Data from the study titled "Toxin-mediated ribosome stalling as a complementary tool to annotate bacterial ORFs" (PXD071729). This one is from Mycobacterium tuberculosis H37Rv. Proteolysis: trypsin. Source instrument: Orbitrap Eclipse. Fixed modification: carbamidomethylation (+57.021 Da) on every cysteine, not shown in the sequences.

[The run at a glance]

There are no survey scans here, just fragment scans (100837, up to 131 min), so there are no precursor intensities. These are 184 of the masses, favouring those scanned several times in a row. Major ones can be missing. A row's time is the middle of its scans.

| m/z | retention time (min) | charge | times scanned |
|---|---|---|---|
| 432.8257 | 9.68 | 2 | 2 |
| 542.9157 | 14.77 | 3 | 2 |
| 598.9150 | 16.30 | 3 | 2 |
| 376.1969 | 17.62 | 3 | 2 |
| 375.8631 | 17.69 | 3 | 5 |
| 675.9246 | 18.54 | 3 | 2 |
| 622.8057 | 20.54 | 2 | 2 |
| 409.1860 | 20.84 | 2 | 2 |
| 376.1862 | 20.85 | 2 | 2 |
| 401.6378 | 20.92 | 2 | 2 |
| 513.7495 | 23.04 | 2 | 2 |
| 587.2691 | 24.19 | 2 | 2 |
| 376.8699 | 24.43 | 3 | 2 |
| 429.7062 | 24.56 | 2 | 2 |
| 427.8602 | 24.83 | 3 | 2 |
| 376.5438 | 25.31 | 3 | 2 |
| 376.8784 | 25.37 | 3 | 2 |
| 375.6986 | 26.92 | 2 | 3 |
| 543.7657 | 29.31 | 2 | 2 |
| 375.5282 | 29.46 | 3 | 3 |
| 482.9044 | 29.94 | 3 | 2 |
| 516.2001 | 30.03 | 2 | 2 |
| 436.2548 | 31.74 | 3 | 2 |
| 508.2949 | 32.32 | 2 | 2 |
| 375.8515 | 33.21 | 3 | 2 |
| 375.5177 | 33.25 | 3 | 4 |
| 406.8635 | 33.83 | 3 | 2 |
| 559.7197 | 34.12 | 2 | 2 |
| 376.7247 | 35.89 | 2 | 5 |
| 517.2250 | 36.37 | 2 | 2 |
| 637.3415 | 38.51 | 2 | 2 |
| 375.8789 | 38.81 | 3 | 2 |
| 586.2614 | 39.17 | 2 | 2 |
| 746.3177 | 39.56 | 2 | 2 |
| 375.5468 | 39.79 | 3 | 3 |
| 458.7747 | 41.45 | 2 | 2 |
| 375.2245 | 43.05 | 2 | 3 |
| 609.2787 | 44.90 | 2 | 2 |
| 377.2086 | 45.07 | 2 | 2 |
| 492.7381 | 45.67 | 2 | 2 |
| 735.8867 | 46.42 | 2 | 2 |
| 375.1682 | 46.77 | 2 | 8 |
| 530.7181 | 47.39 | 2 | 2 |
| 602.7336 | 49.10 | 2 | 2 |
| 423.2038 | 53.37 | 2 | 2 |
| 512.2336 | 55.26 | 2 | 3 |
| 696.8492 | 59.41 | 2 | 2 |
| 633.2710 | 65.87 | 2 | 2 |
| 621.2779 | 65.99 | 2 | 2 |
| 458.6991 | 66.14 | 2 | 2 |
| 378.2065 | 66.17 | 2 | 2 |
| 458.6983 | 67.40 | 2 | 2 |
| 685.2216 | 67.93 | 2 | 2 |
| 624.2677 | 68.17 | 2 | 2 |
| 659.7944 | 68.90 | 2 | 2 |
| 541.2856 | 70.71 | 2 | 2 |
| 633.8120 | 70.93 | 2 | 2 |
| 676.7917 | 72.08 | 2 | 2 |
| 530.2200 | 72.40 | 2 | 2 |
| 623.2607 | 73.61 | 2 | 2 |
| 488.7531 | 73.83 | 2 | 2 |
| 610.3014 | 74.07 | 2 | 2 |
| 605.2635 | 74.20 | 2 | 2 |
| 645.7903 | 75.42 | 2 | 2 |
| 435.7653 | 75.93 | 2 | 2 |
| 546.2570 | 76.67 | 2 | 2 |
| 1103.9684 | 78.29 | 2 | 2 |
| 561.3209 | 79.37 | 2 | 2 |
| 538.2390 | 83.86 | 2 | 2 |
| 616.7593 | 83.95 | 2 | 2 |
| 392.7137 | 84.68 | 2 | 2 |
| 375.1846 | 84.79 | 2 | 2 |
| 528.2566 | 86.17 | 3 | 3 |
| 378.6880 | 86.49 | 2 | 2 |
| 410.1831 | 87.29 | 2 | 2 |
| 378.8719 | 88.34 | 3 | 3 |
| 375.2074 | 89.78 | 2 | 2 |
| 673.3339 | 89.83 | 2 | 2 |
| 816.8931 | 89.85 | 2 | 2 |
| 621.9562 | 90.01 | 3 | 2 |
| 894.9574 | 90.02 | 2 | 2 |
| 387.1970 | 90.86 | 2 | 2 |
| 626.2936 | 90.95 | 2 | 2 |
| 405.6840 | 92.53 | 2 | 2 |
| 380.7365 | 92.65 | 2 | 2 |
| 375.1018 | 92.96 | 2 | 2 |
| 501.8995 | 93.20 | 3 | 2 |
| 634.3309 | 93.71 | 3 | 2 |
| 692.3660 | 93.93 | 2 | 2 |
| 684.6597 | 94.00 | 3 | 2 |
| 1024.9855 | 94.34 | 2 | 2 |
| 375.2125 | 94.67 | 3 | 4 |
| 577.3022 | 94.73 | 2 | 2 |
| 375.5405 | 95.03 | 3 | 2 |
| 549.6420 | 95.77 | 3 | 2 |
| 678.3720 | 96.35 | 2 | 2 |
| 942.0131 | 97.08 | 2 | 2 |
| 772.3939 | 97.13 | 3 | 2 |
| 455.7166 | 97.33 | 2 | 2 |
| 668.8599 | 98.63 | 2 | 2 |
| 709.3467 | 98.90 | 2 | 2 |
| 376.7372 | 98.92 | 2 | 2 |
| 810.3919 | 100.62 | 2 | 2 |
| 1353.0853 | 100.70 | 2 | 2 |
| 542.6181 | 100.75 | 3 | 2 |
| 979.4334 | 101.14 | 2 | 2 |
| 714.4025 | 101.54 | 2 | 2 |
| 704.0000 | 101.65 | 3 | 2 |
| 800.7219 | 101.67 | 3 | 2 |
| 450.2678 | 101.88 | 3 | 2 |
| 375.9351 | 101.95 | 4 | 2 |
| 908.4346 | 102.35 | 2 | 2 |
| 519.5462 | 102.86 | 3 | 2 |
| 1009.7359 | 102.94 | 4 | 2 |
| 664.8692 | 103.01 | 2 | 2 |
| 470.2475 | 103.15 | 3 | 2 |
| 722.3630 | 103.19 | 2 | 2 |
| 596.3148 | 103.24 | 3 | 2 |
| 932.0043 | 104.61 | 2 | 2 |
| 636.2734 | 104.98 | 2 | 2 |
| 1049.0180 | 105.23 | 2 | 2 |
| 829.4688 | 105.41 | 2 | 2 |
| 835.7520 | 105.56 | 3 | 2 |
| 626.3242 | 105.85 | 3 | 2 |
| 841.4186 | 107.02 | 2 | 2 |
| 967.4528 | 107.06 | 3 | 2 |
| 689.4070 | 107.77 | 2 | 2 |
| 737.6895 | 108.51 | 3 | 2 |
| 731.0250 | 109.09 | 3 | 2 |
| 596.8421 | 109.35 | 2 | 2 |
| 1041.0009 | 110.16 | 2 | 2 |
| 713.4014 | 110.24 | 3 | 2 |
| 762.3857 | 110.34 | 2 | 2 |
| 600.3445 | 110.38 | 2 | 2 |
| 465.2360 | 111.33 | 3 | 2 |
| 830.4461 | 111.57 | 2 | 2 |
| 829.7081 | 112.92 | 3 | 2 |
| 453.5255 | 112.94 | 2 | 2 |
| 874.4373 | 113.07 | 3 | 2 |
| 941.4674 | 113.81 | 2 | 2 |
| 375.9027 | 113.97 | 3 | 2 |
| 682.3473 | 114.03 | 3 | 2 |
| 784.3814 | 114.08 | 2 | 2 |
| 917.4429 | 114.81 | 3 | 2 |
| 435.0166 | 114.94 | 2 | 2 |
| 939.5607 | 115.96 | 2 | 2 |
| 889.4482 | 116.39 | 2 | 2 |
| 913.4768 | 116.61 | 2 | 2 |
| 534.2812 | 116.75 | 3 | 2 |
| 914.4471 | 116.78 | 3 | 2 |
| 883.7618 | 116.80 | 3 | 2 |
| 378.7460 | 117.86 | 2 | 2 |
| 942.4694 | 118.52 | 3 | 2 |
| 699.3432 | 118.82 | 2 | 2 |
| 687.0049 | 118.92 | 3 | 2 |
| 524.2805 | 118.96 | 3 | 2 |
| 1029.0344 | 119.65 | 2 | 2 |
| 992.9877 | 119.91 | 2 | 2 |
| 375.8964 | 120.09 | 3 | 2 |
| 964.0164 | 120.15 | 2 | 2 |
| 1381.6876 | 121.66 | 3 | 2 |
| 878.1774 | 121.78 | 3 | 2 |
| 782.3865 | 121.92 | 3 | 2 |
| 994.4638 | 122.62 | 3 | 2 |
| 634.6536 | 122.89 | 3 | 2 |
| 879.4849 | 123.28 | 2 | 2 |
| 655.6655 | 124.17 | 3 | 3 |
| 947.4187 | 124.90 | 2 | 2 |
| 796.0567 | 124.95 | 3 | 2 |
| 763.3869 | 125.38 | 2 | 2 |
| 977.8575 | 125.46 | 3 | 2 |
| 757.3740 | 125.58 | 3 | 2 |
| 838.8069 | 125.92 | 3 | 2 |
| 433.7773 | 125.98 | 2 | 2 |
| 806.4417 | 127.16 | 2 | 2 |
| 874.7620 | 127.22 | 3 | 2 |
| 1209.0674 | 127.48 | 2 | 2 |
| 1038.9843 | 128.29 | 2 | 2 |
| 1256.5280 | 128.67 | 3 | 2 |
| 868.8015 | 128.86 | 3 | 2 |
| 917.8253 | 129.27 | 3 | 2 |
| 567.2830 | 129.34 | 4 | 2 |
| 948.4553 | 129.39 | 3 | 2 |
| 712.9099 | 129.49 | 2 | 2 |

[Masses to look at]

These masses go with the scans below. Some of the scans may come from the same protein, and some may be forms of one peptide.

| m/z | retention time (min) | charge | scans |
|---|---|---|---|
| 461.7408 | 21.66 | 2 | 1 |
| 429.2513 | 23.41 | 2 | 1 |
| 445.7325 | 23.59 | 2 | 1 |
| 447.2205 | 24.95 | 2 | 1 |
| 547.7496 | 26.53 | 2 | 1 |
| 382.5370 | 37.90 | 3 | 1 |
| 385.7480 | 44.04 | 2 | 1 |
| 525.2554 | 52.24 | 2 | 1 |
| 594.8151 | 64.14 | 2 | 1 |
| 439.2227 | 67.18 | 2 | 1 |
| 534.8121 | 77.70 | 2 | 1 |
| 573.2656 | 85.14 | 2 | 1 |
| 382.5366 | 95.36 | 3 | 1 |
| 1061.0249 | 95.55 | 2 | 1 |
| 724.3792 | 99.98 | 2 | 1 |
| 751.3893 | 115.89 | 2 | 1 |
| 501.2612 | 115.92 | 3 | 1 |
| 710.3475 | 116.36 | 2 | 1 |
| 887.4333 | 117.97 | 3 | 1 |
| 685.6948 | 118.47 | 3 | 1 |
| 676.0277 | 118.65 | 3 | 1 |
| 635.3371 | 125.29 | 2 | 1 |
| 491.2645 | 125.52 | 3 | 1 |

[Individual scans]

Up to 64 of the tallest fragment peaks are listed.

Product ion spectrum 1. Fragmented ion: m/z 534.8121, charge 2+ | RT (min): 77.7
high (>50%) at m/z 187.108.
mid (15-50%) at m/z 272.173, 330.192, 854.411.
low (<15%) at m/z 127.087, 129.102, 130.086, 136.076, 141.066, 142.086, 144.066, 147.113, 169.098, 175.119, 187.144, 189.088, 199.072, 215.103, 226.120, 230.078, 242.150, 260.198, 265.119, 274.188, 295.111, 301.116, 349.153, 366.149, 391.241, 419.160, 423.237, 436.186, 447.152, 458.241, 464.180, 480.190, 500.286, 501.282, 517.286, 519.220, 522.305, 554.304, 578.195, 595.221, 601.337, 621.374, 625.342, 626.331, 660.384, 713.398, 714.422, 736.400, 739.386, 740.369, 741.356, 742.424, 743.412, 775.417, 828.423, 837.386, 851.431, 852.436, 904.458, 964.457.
Best hit: AALAVAATAGPR (confidence 0.90)
Protein: tRNA-specific adenosine deaminase (tadA, O69719)
Fragment matches:
175.119,y(1)
272.173,y(2)
501.282,y(5)
554.304,y(6)-18
625.342,y(7)-18
626.331,y(7)-17
742.424,y(8)

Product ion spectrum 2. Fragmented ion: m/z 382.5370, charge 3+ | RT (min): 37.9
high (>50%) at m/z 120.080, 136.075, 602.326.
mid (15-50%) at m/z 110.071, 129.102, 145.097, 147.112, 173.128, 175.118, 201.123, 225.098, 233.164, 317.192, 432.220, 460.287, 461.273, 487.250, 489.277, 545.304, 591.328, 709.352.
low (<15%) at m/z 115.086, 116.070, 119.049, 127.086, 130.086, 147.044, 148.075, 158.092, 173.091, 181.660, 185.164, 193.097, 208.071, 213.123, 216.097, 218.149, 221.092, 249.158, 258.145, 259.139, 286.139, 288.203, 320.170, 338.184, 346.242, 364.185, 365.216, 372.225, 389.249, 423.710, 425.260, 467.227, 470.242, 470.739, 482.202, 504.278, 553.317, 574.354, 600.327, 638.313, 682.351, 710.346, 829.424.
Best hit: VLSHATGDFAK (confidence 0.99)
Protein: Probable conserved Mce associated protein (Rv0177, O07421)
Fragment matches:
110.071,H immonium
120.080,F immonium
129.102,y(1)-18
130.086,y(1)-17
147.112,y(1)
185.164,a(2)
201.123,y(2)-17
218.149,y(2)
320.170,LSH-18 internal
338.184,LSH internal
365.216,y(3)
423.710,y(8)(2+)
467.227,y(9)(2+)
591.328,b(6)-18
638.313,y(6)
709.352,y(7)

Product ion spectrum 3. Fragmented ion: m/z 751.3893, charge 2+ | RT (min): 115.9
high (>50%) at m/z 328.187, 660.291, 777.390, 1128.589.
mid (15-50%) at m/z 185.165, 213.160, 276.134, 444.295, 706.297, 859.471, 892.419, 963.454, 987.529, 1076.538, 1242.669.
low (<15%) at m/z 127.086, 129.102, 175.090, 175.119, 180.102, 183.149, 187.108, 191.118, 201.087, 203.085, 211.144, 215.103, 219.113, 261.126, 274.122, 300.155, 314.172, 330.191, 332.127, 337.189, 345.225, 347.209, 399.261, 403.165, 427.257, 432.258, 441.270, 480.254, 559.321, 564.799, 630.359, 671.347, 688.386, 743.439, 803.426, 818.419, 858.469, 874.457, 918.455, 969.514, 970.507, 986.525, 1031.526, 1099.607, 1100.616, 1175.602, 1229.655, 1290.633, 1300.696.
Best hit: AMAELQDLADVGLR (confidence 0.99)
Protein: HTH-type transcriptional regulator MmpR5 (mmpR5, I6Y8F7)
Fragment matches:
175.090,a(2)
175.119,y(1)
203.085,b(2)
274.122,b(3)
345.225,y(3)
403.165,b(4)
444.295,y(4)
559.321,y(5)
630.359,y(6)
743.439,y(7)
858.469,y(8)
986.525,y(9)
1099.607,y(10)
Looks chimeric with: AFGVPIDEVTGELR, 2+, precursor 751.90. Ions: b(2) 219.113, b(3) 276.134, y(7) 803.426, y(8) 918.455, y(10) 1128.589

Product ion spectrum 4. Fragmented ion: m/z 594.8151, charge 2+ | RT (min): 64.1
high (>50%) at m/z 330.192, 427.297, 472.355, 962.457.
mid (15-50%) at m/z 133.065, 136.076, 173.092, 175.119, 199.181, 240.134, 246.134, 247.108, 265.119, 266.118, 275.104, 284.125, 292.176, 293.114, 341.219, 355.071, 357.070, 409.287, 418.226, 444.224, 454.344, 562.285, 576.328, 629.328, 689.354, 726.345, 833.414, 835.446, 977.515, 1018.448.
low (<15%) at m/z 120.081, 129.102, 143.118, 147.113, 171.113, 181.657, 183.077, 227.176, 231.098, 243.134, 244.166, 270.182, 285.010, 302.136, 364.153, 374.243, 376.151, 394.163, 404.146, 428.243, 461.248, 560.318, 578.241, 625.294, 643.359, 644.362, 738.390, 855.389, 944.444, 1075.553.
Best hit: LIEGSEVTGQR (confidence 0.99)
Protein: Orotate phosphoribosyltransferase (pyrE, P9WHK9)
Fragment matches:
175.119,y(1)
199.181,a(2)
227.176,b(2)
444.224,y(4)-17
461.248,y(4)
560.318,y(5)
689.354,y(6)
833.414,y(8)
944.444,y(9)-18
962.457,y(9)

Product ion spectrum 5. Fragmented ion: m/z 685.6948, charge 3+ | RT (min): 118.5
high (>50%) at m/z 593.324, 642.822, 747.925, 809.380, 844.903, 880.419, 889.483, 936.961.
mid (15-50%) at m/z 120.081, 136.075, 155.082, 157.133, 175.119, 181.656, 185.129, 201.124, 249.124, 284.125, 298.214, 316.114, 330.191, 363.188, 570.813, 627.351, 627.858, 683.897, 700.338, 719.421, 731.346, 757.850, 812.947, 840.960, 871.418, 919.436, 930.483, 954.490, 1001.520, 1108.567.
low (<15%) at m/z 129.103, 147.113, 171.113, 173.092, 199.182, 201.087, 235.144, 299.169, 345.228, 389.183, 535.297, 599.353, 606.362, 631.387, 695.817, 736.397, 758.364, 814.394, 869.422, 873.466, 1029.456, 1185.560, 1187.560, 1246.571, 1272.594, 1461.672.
Best hit: FEPGEGALLAPQSIEPSRR via the M+1 peak (confidence 0.99)
Protein: Probable conserved Mce associated protein (Rv0177, O07421)
Fragment matches:
120.081,F immonium
175.119,y(1)
249.124,a(2)
284.125,EPG internal
298.214,ALL internal
535.297,y(9)(2+)
570.813,y(10)(2+)
593.324,y(17)(3+)
627.351,y(11)(2+)
627.858,y(11)(2+)+i
683.897,y(12)(2+)
719.421,y(13)(2+)
747.925,y(14)(2+)
840.960,y(16)(2+)
889.483,y(17)(2+)

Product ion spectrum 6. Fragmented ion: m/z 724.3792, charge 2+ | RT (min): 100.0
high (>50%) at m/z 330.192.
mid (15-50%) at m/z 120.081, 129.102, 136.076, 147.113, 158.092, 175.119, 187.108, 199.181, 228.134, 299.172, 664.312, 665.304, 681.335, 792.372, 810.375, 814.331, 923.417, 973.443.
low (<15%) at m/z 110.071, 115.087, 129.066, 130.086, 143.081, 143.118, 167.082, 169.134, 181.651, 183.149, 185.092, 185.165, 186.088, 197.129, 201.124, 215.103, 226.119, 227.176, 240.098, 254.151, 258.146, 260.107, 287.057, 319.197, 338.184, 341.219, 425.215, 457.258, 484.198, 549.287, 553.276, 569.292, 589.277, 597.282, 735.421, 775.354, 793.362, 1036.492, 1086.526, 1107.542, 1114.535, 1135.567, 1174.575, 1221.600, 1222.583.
Best hit: LLNALMQDTETAK (confidence 0.99)
Protein: Trk system potassium uptake protein TrkA (ceoB, I6XF25)
Fragment matches:
129.102,y(1)-18
130.086,y(1)-17
147.113,y(1)
199.181,a(2)
201.124,y(2)-17
227.176,b(2)
299.172,LNA internal
319.197,y(3)
341.219,b(3)
549.287,y(5)
664.312,y(6)
775.354,y(7)-17
792.372,y(7)
923.417,y(8)
1036.492,y(9)
1107.542,y(10)
1221.600,y(11)

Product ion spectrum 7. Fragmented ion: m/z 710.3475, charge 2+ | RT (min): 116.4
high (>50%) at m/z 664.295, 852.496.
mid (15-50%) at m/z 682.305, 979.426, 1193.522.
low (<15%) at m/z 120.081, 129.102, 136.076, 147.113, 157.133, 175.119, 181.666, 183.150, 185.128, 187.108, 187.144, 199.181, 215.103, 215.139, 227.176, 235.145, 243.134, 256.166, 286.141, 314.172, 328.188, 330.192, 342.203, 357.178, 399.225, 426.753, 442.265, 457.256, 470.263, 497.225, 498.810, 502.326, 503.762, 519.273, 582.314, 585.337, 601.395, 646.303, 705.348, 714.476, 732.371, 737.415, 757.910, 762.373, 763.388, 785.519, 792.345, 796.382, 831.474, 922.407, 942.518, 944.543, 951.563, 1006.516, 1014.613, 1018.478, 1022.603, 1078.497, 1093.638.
Best hit: LLDVGCGWGGMVR (confidence 0.99)
Protein: Probable fatty acid methyltransferase Rv3720 (Rv3720, O69687)
Fragment matches:
175.119,y(1)
199.181,a(2)
227.176,b(2)
342.203,b(3)
519.273,y(5)
705.348,y(6)
762.373,y(7)
922.407,y(8)
979.426,y(9)
1078.497,y(10)
1193.522,y(11)
Looks chimeric with: DVLAAVPGLPVVDR, 2+, precursor 710.91. Ions: b(2) 215.103, b(3) 328.188, b(4) 399.225, b(5) 470.263, y(5) 585.337, y(8) 852.496, y(9) 951.563, y(10) 1022.603, y(11) 1093.638

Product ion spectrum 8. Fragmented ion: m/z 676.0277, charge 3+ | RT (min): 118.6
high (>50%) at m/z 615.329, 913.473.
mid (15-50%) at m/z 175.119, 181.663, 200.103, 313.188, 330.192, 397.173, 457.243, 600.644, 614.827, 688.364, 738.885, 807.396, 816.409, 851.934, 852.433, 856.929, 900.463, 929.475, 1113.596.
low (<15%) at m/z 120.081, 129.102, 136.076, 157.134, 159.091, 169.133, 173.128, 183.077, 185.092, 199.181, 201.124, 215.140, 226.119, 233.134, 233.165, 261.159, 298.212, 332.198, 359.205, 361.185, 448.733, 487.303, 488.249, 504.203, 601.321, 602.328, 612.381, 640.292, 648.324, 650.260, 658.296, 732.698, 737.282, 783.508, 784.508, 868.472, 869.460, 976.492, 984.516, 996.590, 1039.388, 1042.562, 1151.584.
Best hit: KFEPGEGALLAPQSIEPSR (confidence 0.99)
Protein: Probable conserved Mce associated protein (Rv0177, O07421)
Fragment matches:
120.081,F immonium
175.119,y(1)
298.212,ALL internal
359.205,y(3)
448.733,y(8)-17(2+)
457.243,y(8)(2+)
488.249,y(4)
601.321,y(5)
688.364,y(6)
816.409,y(7)
913.473,y(8)
929.475,b(9)
984.516,y(9)
1042.562,b(10)
1113.596,b(11)

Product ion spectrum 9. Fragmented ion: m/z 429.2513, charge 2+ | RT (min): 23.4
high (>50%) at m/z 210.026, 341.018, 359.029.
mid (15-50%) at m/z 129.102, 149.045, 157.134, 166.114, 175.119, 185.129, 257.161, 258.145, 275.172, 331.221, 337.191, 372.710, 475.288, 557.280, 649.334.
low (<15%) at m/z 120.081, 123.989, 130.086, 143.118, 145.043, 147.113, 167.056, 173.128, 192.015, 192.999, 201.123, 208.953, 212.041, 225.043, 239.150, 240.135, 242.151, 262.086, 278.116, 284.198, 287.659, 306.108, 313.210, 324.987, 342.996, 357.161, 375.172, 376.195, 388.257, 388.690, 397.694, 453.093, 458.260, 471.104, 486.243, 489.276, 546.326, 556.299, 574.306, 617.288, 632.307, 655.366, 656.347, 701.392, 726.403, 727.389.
Best hit: LAVAGDRR (confidence 0.99)
Protein: HTH-type transcriptional regulator MmpR5 (mmpR5, I6Y8F7)
Fragment matches:
157.134,a(2)
175.119,y(1)
185.129,b(2)
242.151,AVA internal
284.198,b(3)
287.659,y(5)(2+)
313.210,y(2)-18
331.221,y(2)
337.191,y(6)(2+)
372.710,y(7)(2+)
486.243,y(4)-17
556.299,y(5)-18
557.280,y(5)-17
574.306,y(5)
655.366,y(6)-18
656.347,y(6)-17
726.403,y(7)-18
727.389,y(7)-17

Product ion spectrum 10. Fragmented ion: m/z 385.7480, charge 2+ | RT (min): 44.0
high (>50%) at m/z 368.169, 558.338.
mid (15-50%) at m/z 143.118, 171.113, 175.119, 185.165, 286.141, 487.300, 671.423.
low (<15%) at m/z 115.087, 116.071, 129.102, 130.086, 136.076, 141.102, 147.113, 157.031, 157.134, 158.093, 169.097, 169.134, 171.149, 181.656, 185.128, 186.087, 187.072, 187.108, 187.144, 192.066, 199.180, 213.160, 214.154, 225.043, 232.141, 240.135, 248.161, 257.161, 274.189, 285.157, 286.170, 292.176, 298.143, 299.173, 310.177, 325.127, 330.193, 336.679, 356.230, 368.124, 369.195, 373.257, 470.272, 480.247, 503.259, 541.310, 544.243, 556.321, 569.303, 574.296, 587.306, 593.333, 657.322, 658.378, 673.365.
Best hit: VLANVVR (confidence 0.99)
Protein: Probable fatty acid methyltransferase Rv3720 (Rv3720, O69687)
Fragment matches:
158.093,y(1)-17
175.119,y(1)
185.165,a(2)
213.160,b(2)
257.161,y(2)-17
274.189,y(2)
285.157,ANV internal
299.173,LAN internal
356.230,y(3)-17
373.257,y(3)
470.272,y(4)-17
487.300,y(4)
541.310,y(5)-17
558.338,y(5)
671.423,y(6)

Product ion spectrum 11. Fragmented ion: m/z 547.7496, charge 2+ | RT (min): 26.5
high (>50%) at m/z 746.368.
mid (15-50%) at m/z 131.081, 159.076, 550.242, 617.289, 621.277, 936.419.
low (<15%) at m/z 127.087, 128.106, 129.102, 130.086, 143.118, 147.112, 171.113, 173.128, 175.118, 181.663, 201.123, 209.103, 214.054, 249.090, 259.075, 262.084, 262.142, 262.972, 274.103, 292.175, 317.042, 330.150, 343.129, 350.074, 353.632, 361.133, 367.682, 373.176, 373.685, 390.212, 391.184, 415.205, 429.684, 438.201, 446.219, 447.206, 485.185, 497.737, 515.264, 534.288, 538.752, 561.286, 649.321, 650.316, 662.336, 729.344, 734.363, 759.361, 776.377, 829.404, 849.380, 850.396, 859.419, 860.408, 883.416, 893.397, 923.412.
Best hit: SASDLACQSR (confidence 0.99)
Protein: Cyclic pyranopterin monophosphate synthase 1 (moaC1, P9WJR9)
Fragment matches:
131.081,a(2)
159.076,b(2)
175.118,y(1)
274.103,ASD internal
343.129,b(4)-18
361.133,b(4)
367.682,y(6)(2+)
390.212,y(3)
538.752,prec-18(2+)
550.242,y(4)
621.277,y(5)
734.363,y(6)
849.380,y(7)
936.419,y(8)

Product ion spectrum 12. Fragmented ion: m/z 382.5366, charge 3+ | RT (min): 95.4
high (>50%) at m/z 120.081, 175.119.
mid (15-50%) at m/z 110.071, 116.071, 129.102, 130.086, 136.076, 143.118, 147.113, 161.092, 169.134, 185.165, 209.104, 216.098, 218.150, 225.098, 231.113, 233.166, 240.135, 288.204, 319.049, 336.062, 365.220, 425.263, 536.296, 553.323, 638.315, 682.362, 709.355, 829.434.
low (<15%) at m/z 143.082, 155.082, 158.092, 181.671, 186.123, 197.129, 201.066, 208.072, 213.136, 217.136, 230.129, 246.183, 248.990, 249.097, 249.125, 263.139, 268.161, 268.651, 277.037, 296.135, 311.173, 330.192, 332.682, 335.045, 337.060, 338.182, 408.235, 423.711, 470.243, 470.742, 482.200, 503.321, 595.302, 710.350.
Same precursor as scan 2, but 57 min later. Recurring here: that scan's y(1), y(2), y(3), y(6), y(7) and y(8)(2+).
Best hit: VLSHATGDFAK (confidence 0.99)
Protein: Probable conserved Mce associated protein (Rv0177, O07421)
Fragment matches:
110.071,H immonium
120.081,F immonium
129.102,y(1)-18
130.086,y(1)-17
147.113,y(1)
185.165,a(2)
218.150,y(2)
296.135,SHA internal
338.182,LSH internal
365.220,y(3)
423.711,y(8)(2+)
638.315,y(6)
709.355,y(7)
Looks chimeric with: TSQFEQHLR, 3+, precursor 382.53. Ions: y(1) 175.119, y(2) 288.204, y(3) 425.263, y(4) 553.323, y(5) 682.362, y(6) 829.434

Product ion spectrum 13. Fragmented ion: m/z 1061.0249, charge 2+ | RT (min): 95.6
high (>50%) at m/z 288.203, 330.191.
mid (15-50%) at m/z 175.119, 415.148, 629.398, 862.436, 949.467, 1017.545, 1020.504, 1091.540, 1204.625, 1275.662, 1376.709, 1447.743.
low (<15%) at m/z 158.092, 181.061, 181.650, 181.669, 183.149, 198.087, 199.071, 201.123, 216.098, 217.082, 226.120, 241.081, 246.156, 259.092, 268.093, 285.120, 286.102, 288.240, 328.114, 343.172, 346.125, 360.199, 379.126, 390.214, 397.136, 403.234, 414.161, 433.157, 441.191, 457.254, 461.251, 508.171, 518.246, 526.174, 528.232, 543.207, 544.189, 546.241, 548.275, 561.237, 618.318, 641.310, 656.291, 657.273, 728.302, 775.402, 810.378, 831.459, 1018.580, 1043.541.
Best hit: QSSEELATALAASSGGISTNAR (confidence 0.99)
Protein: HTH-type transcriptional regulator MmpR5 (mmpR5, I6Y8F7)
Fragment matches:
158.092,y(1)-17
175.119,y(1)
198.087,b(2)-18
199.071,b(2)-17
201.123,IS internal
216.098,b(2)
217.082,SE internal
241.081,EE-18 internal
246.156,y(2)
259.092,EE internal
285.120,b(3)-18
286.102,b(3)-17
328.114,SEE-18 internal
343.172,y(3)-17
346.125,SEE internal
360.199,y(3)
414.161,b(4)-18
415.148,b(4)-17
433.157,SSEE internal
543.207,b(5)-18
544.189,b(5)-17
548.275,y(5)
656.291,b(6)-18
657.273,b(6)-17
728.302,b(7)-17
775.402,y(8)
862.436,y(9)
949.467,y(10)
1020.504,y(11)
1091.540,y(12)
1204.625,y(13)
1275.662,y(14)
1376.709,y(15)
1447.743,y(16)

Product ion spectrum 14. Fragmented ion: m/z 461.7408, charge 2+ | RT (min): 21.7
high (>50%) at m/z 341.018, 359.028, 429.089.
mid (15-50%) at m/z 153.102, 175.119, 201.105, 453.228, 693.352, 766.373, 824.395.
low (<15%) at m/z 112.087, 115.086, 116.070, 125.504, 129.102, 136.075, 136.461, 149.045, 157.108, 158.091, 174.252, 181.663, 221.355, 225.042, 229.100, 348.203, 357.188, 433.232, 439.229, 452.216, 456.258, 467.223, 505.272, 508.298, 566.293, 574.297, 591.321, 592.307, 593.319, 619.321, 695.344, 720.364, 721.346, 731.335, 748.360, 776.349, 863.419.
Best hit: RAEVYER (confidence 0.99)
Protein: Trk system potassium uptake protein TrkA (ceoB, I6XF25)
Fragment matches:
112.087,R-17 immonium
136.075,Y immonium
157.108,y(1)-18
158.091,y(1)-17
175.119,y(1)
357.188,b(3)
439.229,b(4)-17
453.228,prec-17(2+)
456.258,b(4)
467.223,y(3)
566.293,y(4)
591.321,a(5)
619.321,b(5)
695.344,y(5)
720.364,a(6)
731.335,b(6)-17
748.360,b(6)
766.373,y(6)

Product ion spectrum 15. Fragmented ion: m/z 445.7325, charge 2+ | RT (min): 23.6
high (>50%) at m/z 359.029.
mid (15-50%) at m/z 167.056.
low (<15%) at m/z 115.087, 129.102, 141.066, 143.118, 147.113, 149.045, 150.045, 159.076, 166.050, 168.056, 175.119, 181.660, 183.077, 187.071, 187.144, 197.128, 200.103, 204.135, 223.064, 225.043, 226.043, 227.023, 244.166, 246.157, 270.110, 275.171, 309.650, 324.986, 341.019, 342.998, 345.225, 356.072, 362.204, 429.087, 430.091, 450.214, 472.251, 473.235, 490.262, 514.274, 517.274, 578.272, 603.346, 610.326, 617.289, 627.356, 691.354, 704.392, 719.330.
Best hit: GETLQSAGK (confidence 0.90)
Protein: Glycerol-3-phosphate dehydrogenase [NAD(P)+] 2 (gpsA2, P9WN77)
Fragment matches:
129.102,y(1)-18
147.113,y(1)
159.076,a(2)
187.071,b(2)
204.135,y(2)
270.110,b(3)-18
275.171,y(3)
362.204,y(4)
472.251,y(5)-18
473.235,y(5)-17
490.262,y(5)
603.346,y(6)
704.392,y(7)

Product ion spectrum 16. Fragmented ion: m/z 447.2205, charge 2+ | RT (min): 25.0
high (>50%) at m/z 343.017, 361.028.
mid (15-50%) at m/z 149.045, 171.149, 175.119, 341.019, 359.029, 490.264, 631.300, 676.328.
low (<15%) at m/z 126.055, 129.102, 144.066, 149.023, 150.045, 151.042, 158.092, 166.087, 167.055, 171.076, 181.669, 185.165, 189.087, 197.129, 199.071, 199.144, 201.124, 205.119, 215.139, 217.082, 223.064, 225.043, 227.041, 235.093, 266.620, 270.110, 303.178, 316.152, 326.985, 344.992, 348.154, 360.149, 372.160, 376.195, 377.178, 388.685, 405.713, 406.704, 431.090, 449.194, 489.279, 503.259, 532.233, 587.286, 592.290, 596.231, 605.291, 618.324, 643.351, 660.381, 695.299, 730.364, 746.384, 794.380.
Best hit: VVVM[Oxidation]GCGR (confidence 0.90)
Protein: Trk system potassium uptake protein TrkA (ceoB, I6XF25)
Fragment matches:
158.092,y(1)-17
171.149,a(2)
175.119,y(1)
199.144,b(2)
316.152,y(6)-64(2+)
348.154,y(6)(2+)
449.194,y(4)
532.233,y(5)-64
596.231,y(5)
631.300,y(6)-64
695.299,y(6)
730.364,y(7)-64
794.380,y(7)
Looks chimeric with: DTADISDR, 2+, precursor 446.70. Ions: b(2) 217.082, y(3) 377.178, y(4) 490.264, y(5) 605.291, y(6) 676.328

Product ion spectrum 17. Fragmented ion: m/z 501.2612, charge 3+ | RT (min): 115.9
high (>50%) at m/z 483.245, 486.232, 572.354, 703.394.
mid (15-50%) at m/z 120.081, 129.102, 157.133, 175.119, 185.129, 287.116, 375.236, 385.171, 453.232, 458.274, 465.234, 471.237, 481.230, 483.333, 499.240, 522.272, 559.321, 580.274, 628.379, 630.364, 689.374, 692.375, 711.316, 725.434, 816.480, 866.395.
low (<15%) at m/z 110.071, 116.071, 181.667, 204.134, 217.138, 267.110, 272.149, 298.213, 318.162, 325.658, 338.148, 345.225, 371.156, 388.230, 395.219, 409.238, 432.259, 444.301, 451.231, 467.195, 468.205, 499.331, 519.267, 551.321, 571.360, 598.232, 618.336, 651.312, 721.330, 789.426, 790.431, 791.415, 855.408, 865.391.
The same neutral mass as scan 3, in a different charge state and at about the same time. Shared peaks include that scan's y(1), y(3), y(5) and y(6).
Best hit: AMAELQDLADVGLR (confidence 0.90)
Protein: HTH-type transcriptional regulator MmpR5 (mmpR5, I6Y8F7)
Fragment matches:
175.119,y(1)
345.225,y(3)
559.321,y(5)
630.364,y(6)
725.434,y(7)-18
Looks chimeric with: IAEHEMPGLM[Oxidation]SLR, 3+, precursor 500.58. Ions: b(2) 185.129, y(3) 375.236, b(4) 451.231, y(4) 522.272, b(5) 580.274, y(6) 692.375, b(6) 711.316, y(7) 789.426, b(8) 865.391

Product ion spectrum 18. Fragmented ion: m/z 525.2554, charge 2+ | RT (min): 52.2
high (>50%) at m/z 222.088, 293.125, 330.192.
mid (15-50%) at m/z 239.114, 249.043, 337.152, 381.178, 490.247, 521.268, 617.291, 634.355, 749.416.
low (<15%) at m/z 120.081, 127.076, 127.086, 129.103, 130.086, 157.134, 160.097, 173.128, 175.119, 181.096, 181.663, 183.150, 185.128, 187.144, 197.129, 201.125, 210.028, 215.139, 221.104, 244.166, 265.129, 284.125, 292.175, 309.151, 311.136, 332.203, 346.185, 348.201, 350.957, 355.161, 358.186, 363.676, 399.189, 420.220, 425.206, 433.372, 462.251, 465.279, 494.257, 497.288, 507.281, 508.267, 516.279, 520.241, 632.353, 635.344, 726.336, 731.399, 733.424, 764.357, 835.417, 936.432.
Best hit: unassigned

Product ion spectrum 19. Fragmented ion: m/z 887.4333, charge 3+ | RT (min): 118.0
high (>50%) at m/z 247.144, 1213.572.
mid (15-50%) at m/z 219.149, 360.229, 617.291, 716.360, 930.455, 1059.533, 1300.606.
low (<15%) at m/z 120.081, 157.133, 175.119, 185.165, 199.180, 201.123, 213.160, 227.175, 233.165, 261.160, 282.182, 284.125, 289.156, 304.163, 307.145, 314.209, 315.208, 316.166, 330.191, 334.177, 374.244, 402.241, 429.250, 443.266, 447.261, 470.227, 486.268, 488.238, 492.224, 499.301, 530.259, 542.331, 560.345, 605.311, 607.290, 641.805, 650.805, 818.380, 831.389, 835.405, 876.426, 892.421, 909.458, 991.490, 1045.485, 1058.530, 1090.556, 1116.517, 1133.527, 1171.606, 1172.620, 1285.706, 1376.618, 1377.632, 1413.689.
Best hit: ALNSGYFRPYTNADVVGTEIGGACK (confidence 0.90)
Protein: Glycerol-3-phosphate dehydrogenase [NAD(P)+] 2 (gpsA2, P9WN77)
Fragment matches:
120.081,F immonium
157.133,a(2)
307.145,y(2)
492.224,y(5)
605.311,y(6)
818.380,y(8)-17
835.405,y(8)
876.426,y(17)(2+)
892.421,y(9)
909.458,b(8)
991.490,y(10)
1090.556,y(11)
Looks chimeric with: VFLLSPADVDVSPEER, 2+, precursor 886.96. Ions: y(1) 175.119, b(2) 247.144, y(2) 304.163, b(3) 360.229, y(4) 530.259, b(5) 560.345, y(5) 617.291, y(6) 716.360, y(7) 831.389, y(8) 930.455, y(9) 1045.485, y(10) 1116.517, y(11) 1213.572, y(12) 1300.606, y(13) 1413.689

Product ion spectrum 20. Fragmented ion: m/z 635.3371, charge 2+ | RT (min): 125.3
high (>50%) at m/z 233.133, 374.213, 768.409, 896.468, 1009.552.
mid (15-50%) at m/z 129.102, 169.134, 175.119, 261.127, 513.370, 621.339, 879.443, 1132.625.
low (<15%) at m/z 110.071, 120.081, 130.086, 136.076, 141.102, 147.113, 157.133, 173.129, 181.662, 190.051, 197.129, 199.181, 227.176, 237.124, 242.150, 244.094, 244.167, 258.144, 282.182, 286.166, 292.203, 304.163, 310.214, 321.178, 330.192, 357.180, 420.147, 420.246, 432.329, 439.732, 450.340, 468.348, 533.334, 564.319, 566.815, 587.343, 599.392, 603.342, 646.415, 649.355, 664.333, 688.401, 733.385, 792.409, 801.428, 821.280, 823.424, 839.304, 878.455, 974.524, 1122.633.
Best hit: M[Oxidation]LIQFGFIER (confidence 0.99)
Protein: HTH-type transcriptional regulator MmpR5 (mmpR5, I6Y8F7)
Fragment matches:
120.081,F immonium
175.119,y(1)
197.129,b(2)-64
199.181,LI-28 internal
227.176,LI internal
233.133,a(2)
242.150,IQ internal
261.127,b(2)
304.163,y(2)
310.214,b(3)-64
374.213,b(3)
439.732,y(7)-18(2+)
564.319,y(4)
603.342,prec-64(2+)
621.339,y(5)
768.409,y(6)
878.455,y(7)-18
879.443,y(7)-17
896.468,y(7)
1009.552,y(8)
1122.633,y(9)

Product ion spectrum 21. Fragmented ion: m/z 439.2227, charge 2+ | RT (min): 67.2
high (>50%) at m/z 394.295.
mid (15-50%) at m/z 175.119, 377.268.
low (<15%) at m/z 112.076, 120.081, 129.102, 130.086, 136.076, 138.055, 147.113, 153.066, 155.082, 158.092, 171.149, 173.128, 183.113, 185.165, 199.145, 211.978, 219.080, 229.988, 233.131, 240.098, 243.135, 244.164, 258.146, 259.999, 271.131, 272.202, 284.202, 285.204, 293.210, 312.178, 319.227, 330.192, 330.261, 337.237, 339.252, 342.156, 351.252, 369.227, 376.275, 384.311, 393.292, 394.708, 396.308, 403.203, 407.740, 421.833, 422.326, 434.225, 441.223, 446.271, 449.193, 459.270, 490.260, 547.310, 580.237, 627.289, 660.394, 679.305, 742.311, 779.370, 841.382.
Compared with scan 16, the neutral mass is about 16.00 Da lighter. The peaks in common include scan 16's b(2), y(1) and y(4). Moved by the same mass: scan 16's y(5) to 580.237, y(6) to 679.305.
Best hit: VVVMGCGR (confidence 0.90)
Protein: Trk system potassium uptake protein TrkA (ceoB, I6XF25)
Fragment matches:
158.092,y(1)-17
171.149,a(2)
175.119,y(1)
199.145,b(2)
449.193,y(4)
580.237,y(5)
679.305,y(6)
Looks chimeric with: MSQQVDADEHR, 3+, precursor 439.20. Ions: b(2) 219.080, y(2) 312.178, y(3) 441.223, y(5) 627.289, y(6) 742.311, y(7) 841.382

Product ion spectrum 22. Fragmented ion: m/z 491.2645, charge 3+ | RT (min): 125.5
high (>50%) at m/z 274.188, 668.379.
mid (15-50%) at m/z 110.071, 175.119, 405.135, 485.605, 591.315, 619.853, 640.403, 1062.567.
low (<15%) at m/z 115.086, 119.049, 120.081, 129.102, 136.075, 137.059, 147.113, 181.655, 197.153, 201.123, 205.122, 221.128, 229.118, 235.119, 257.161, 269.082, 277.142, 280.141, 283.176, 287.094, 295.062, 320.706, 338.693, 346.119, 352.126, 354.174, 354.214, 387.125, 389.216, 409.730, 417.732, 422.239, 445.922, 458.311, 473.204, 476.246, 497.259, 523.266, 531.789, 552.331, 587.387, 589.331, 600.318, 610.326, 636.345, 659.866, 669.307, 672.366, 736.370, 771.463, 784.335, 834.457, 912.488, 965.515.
Best hit: AAHKDIVM[Oxidation]LSDVR via the M+1 peak (confidence 0.99)
Protein: Probable conserved Mce associated protein (Rv0177, O07421)
Fragment matches:
110.071,H immonium
115.086,a(2)
175.119,y(1)
257.161,y(2)-17
274.188,y(2)
280.141,b(3)
389.216,y(3)
476.246,y(4)
523.266,b(5)
589.331,y(5)
636.345,b(6)
672.366,y(6)-64
736.370,y(6)

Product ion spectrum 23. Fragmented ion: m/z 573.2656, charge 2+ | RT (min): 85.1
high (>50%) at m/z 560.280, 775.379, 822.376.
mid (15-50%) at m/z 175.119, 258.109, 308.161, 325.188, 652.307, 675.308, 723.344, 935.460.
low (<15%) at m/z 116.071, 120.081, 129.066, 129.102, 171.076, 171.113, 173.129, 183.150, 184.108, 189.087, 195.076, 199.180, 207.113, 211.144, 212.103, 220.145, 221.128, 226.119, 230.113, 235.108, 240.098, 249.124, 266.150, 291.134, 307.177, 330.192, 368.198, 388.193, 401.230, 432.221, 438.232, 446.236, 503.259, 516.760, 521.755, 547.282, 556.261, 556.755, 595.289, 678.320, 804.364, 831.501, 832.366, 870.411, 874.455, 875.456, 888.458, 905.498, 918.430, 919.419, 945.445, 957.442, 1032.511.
Best hit: STSFAGGFTDR (confidence 0.99)
Protein: Probable fatty acid methyltransferase Rv3720 (Rv3720, O69687)
Fragment matches:
120.081,F immonium
171.076,b(2)-18
175.119,y(1)
189.087,b(2)
258.109,b(3)-18
595.289,y(5)
652.307,y(6)
723.344,y(7)
870.411,y(8)
957.442,y(9)
Looks chimeric with: NPLFDGAQER, 2+, precursor 573.78. Ions: b(2) 212.103, b(3) 325.188, y(3) 432.221, y(4) 503.259, y(5) 560.280, y(6) 675.308, y(7) 822.376, y(8) 935.460, y(9) 1032.511

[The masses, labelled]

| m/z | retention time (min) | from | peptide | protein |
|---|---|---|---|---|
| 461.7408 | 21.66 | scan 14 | RAEVYER | ceoB |
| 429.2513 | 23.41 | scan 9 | LAVAGDRR | mmpR5 |
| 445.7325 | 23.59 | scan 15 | GETLQSAGK | gpsA2 |
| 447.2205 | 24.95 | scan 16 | VVVM[Oxidation]GCGR | ceoB |
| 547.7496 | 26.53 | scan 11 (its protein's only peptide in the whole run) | SASDLACQSR | moaC1 (rests on one peptide) |
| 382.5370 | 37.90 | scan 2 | VLSHATGDFAK | Probable conserved Mce associated protein (O07421) |
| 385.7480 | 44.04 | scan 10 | VLANVVR | Rv3720 |
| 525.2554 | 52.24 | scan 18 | unknown | - |
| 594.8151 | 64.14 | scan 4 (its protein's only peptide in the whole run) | LIEGSEVTGQR | pyrE (rests on one peptide) |
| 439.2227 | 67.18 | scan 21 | VVVMGCGR | ceoB |
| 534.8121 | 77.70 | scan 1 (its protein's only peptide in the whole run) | AALAVAATAGPR | tadA (rests on one peptide) |
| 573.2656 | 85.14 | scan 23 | STSFAGGFTDR | Rv3720 |
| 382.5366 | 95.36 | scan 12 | VLSHATGDFAK | Probable conserved Mce associated protein (O07421) |
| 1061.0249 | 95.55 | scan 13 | QSSEELATALAASSGGISTNAR | mmpR5 |
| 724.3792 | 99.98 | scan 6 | LLNALMQDTETAK | ceoB |
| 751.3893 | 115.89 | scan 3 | AMAELQDLADVGLR | mmpR5 |
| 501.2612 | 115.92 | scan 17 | AMAELQDLADVGLR | mmpR5 |
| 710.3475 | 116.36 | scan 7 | LLDVGCGWGGMVR | Rv3720 |
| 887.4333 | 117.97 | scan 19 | ALNSGYFRPYTNADVVGTEIGGACK | gpsA2 |
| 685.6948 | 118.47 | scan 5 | FEPGEGALLAPQSIEPSRR via the M+1 peak | Probable conserved Mce associated protein (O07421) |
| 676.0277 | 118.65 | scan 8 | KFEPGEGALLAPQSIEPSR | Probable conserved Mce associated protein (O07421) |
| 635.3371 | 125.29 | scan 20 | M[Oxidation]LIQFGFIER | mmpR5 |
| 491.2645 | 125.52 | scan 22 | AAHKDIVM[Oxidation]LSDVR via the M+1 peak | Probable conserved Mce associated protein (O07421) |

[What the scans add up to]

- Scans 2, 5, 8, 12 and 22: 4 peptides of Probable conserved Mce associated protein (Rv0177, O07421). These scans cover residues 6-25, 59-71 and 92-102 of its 184 residues.
- Scans 3, 9, 13, 17 and 20: 4 peptides of HTH-type transcriptional regulator MmpR5 (mmpR5, I6Y8F7). These scans cover residues 51-90 and 110-123 of its 165 residues.
- Scans 6, 14, 16 and 21: 3 peptides of Trk system potassium uptake protein TrkA (ceoB, I6XF25). These scans cover residues 3-10, 104-110 and 126-138 of its 227 residues.
- Scans 7, 10 and 23: 3 peptides of Probable fatty acid methyltransferase Rv3720 (Rv3720, O69687). These scans cover residues 101-107, 202-214 and 310-320 of its 427 residues.
- Scans 15 and 19: 2 peptides of Glycerol-3-phosphate dehydrogenase [NAD(P)+] 2 (gpsA2, P9WN77). These scans cover residues 171-195 and 270-278 of its 334 residues.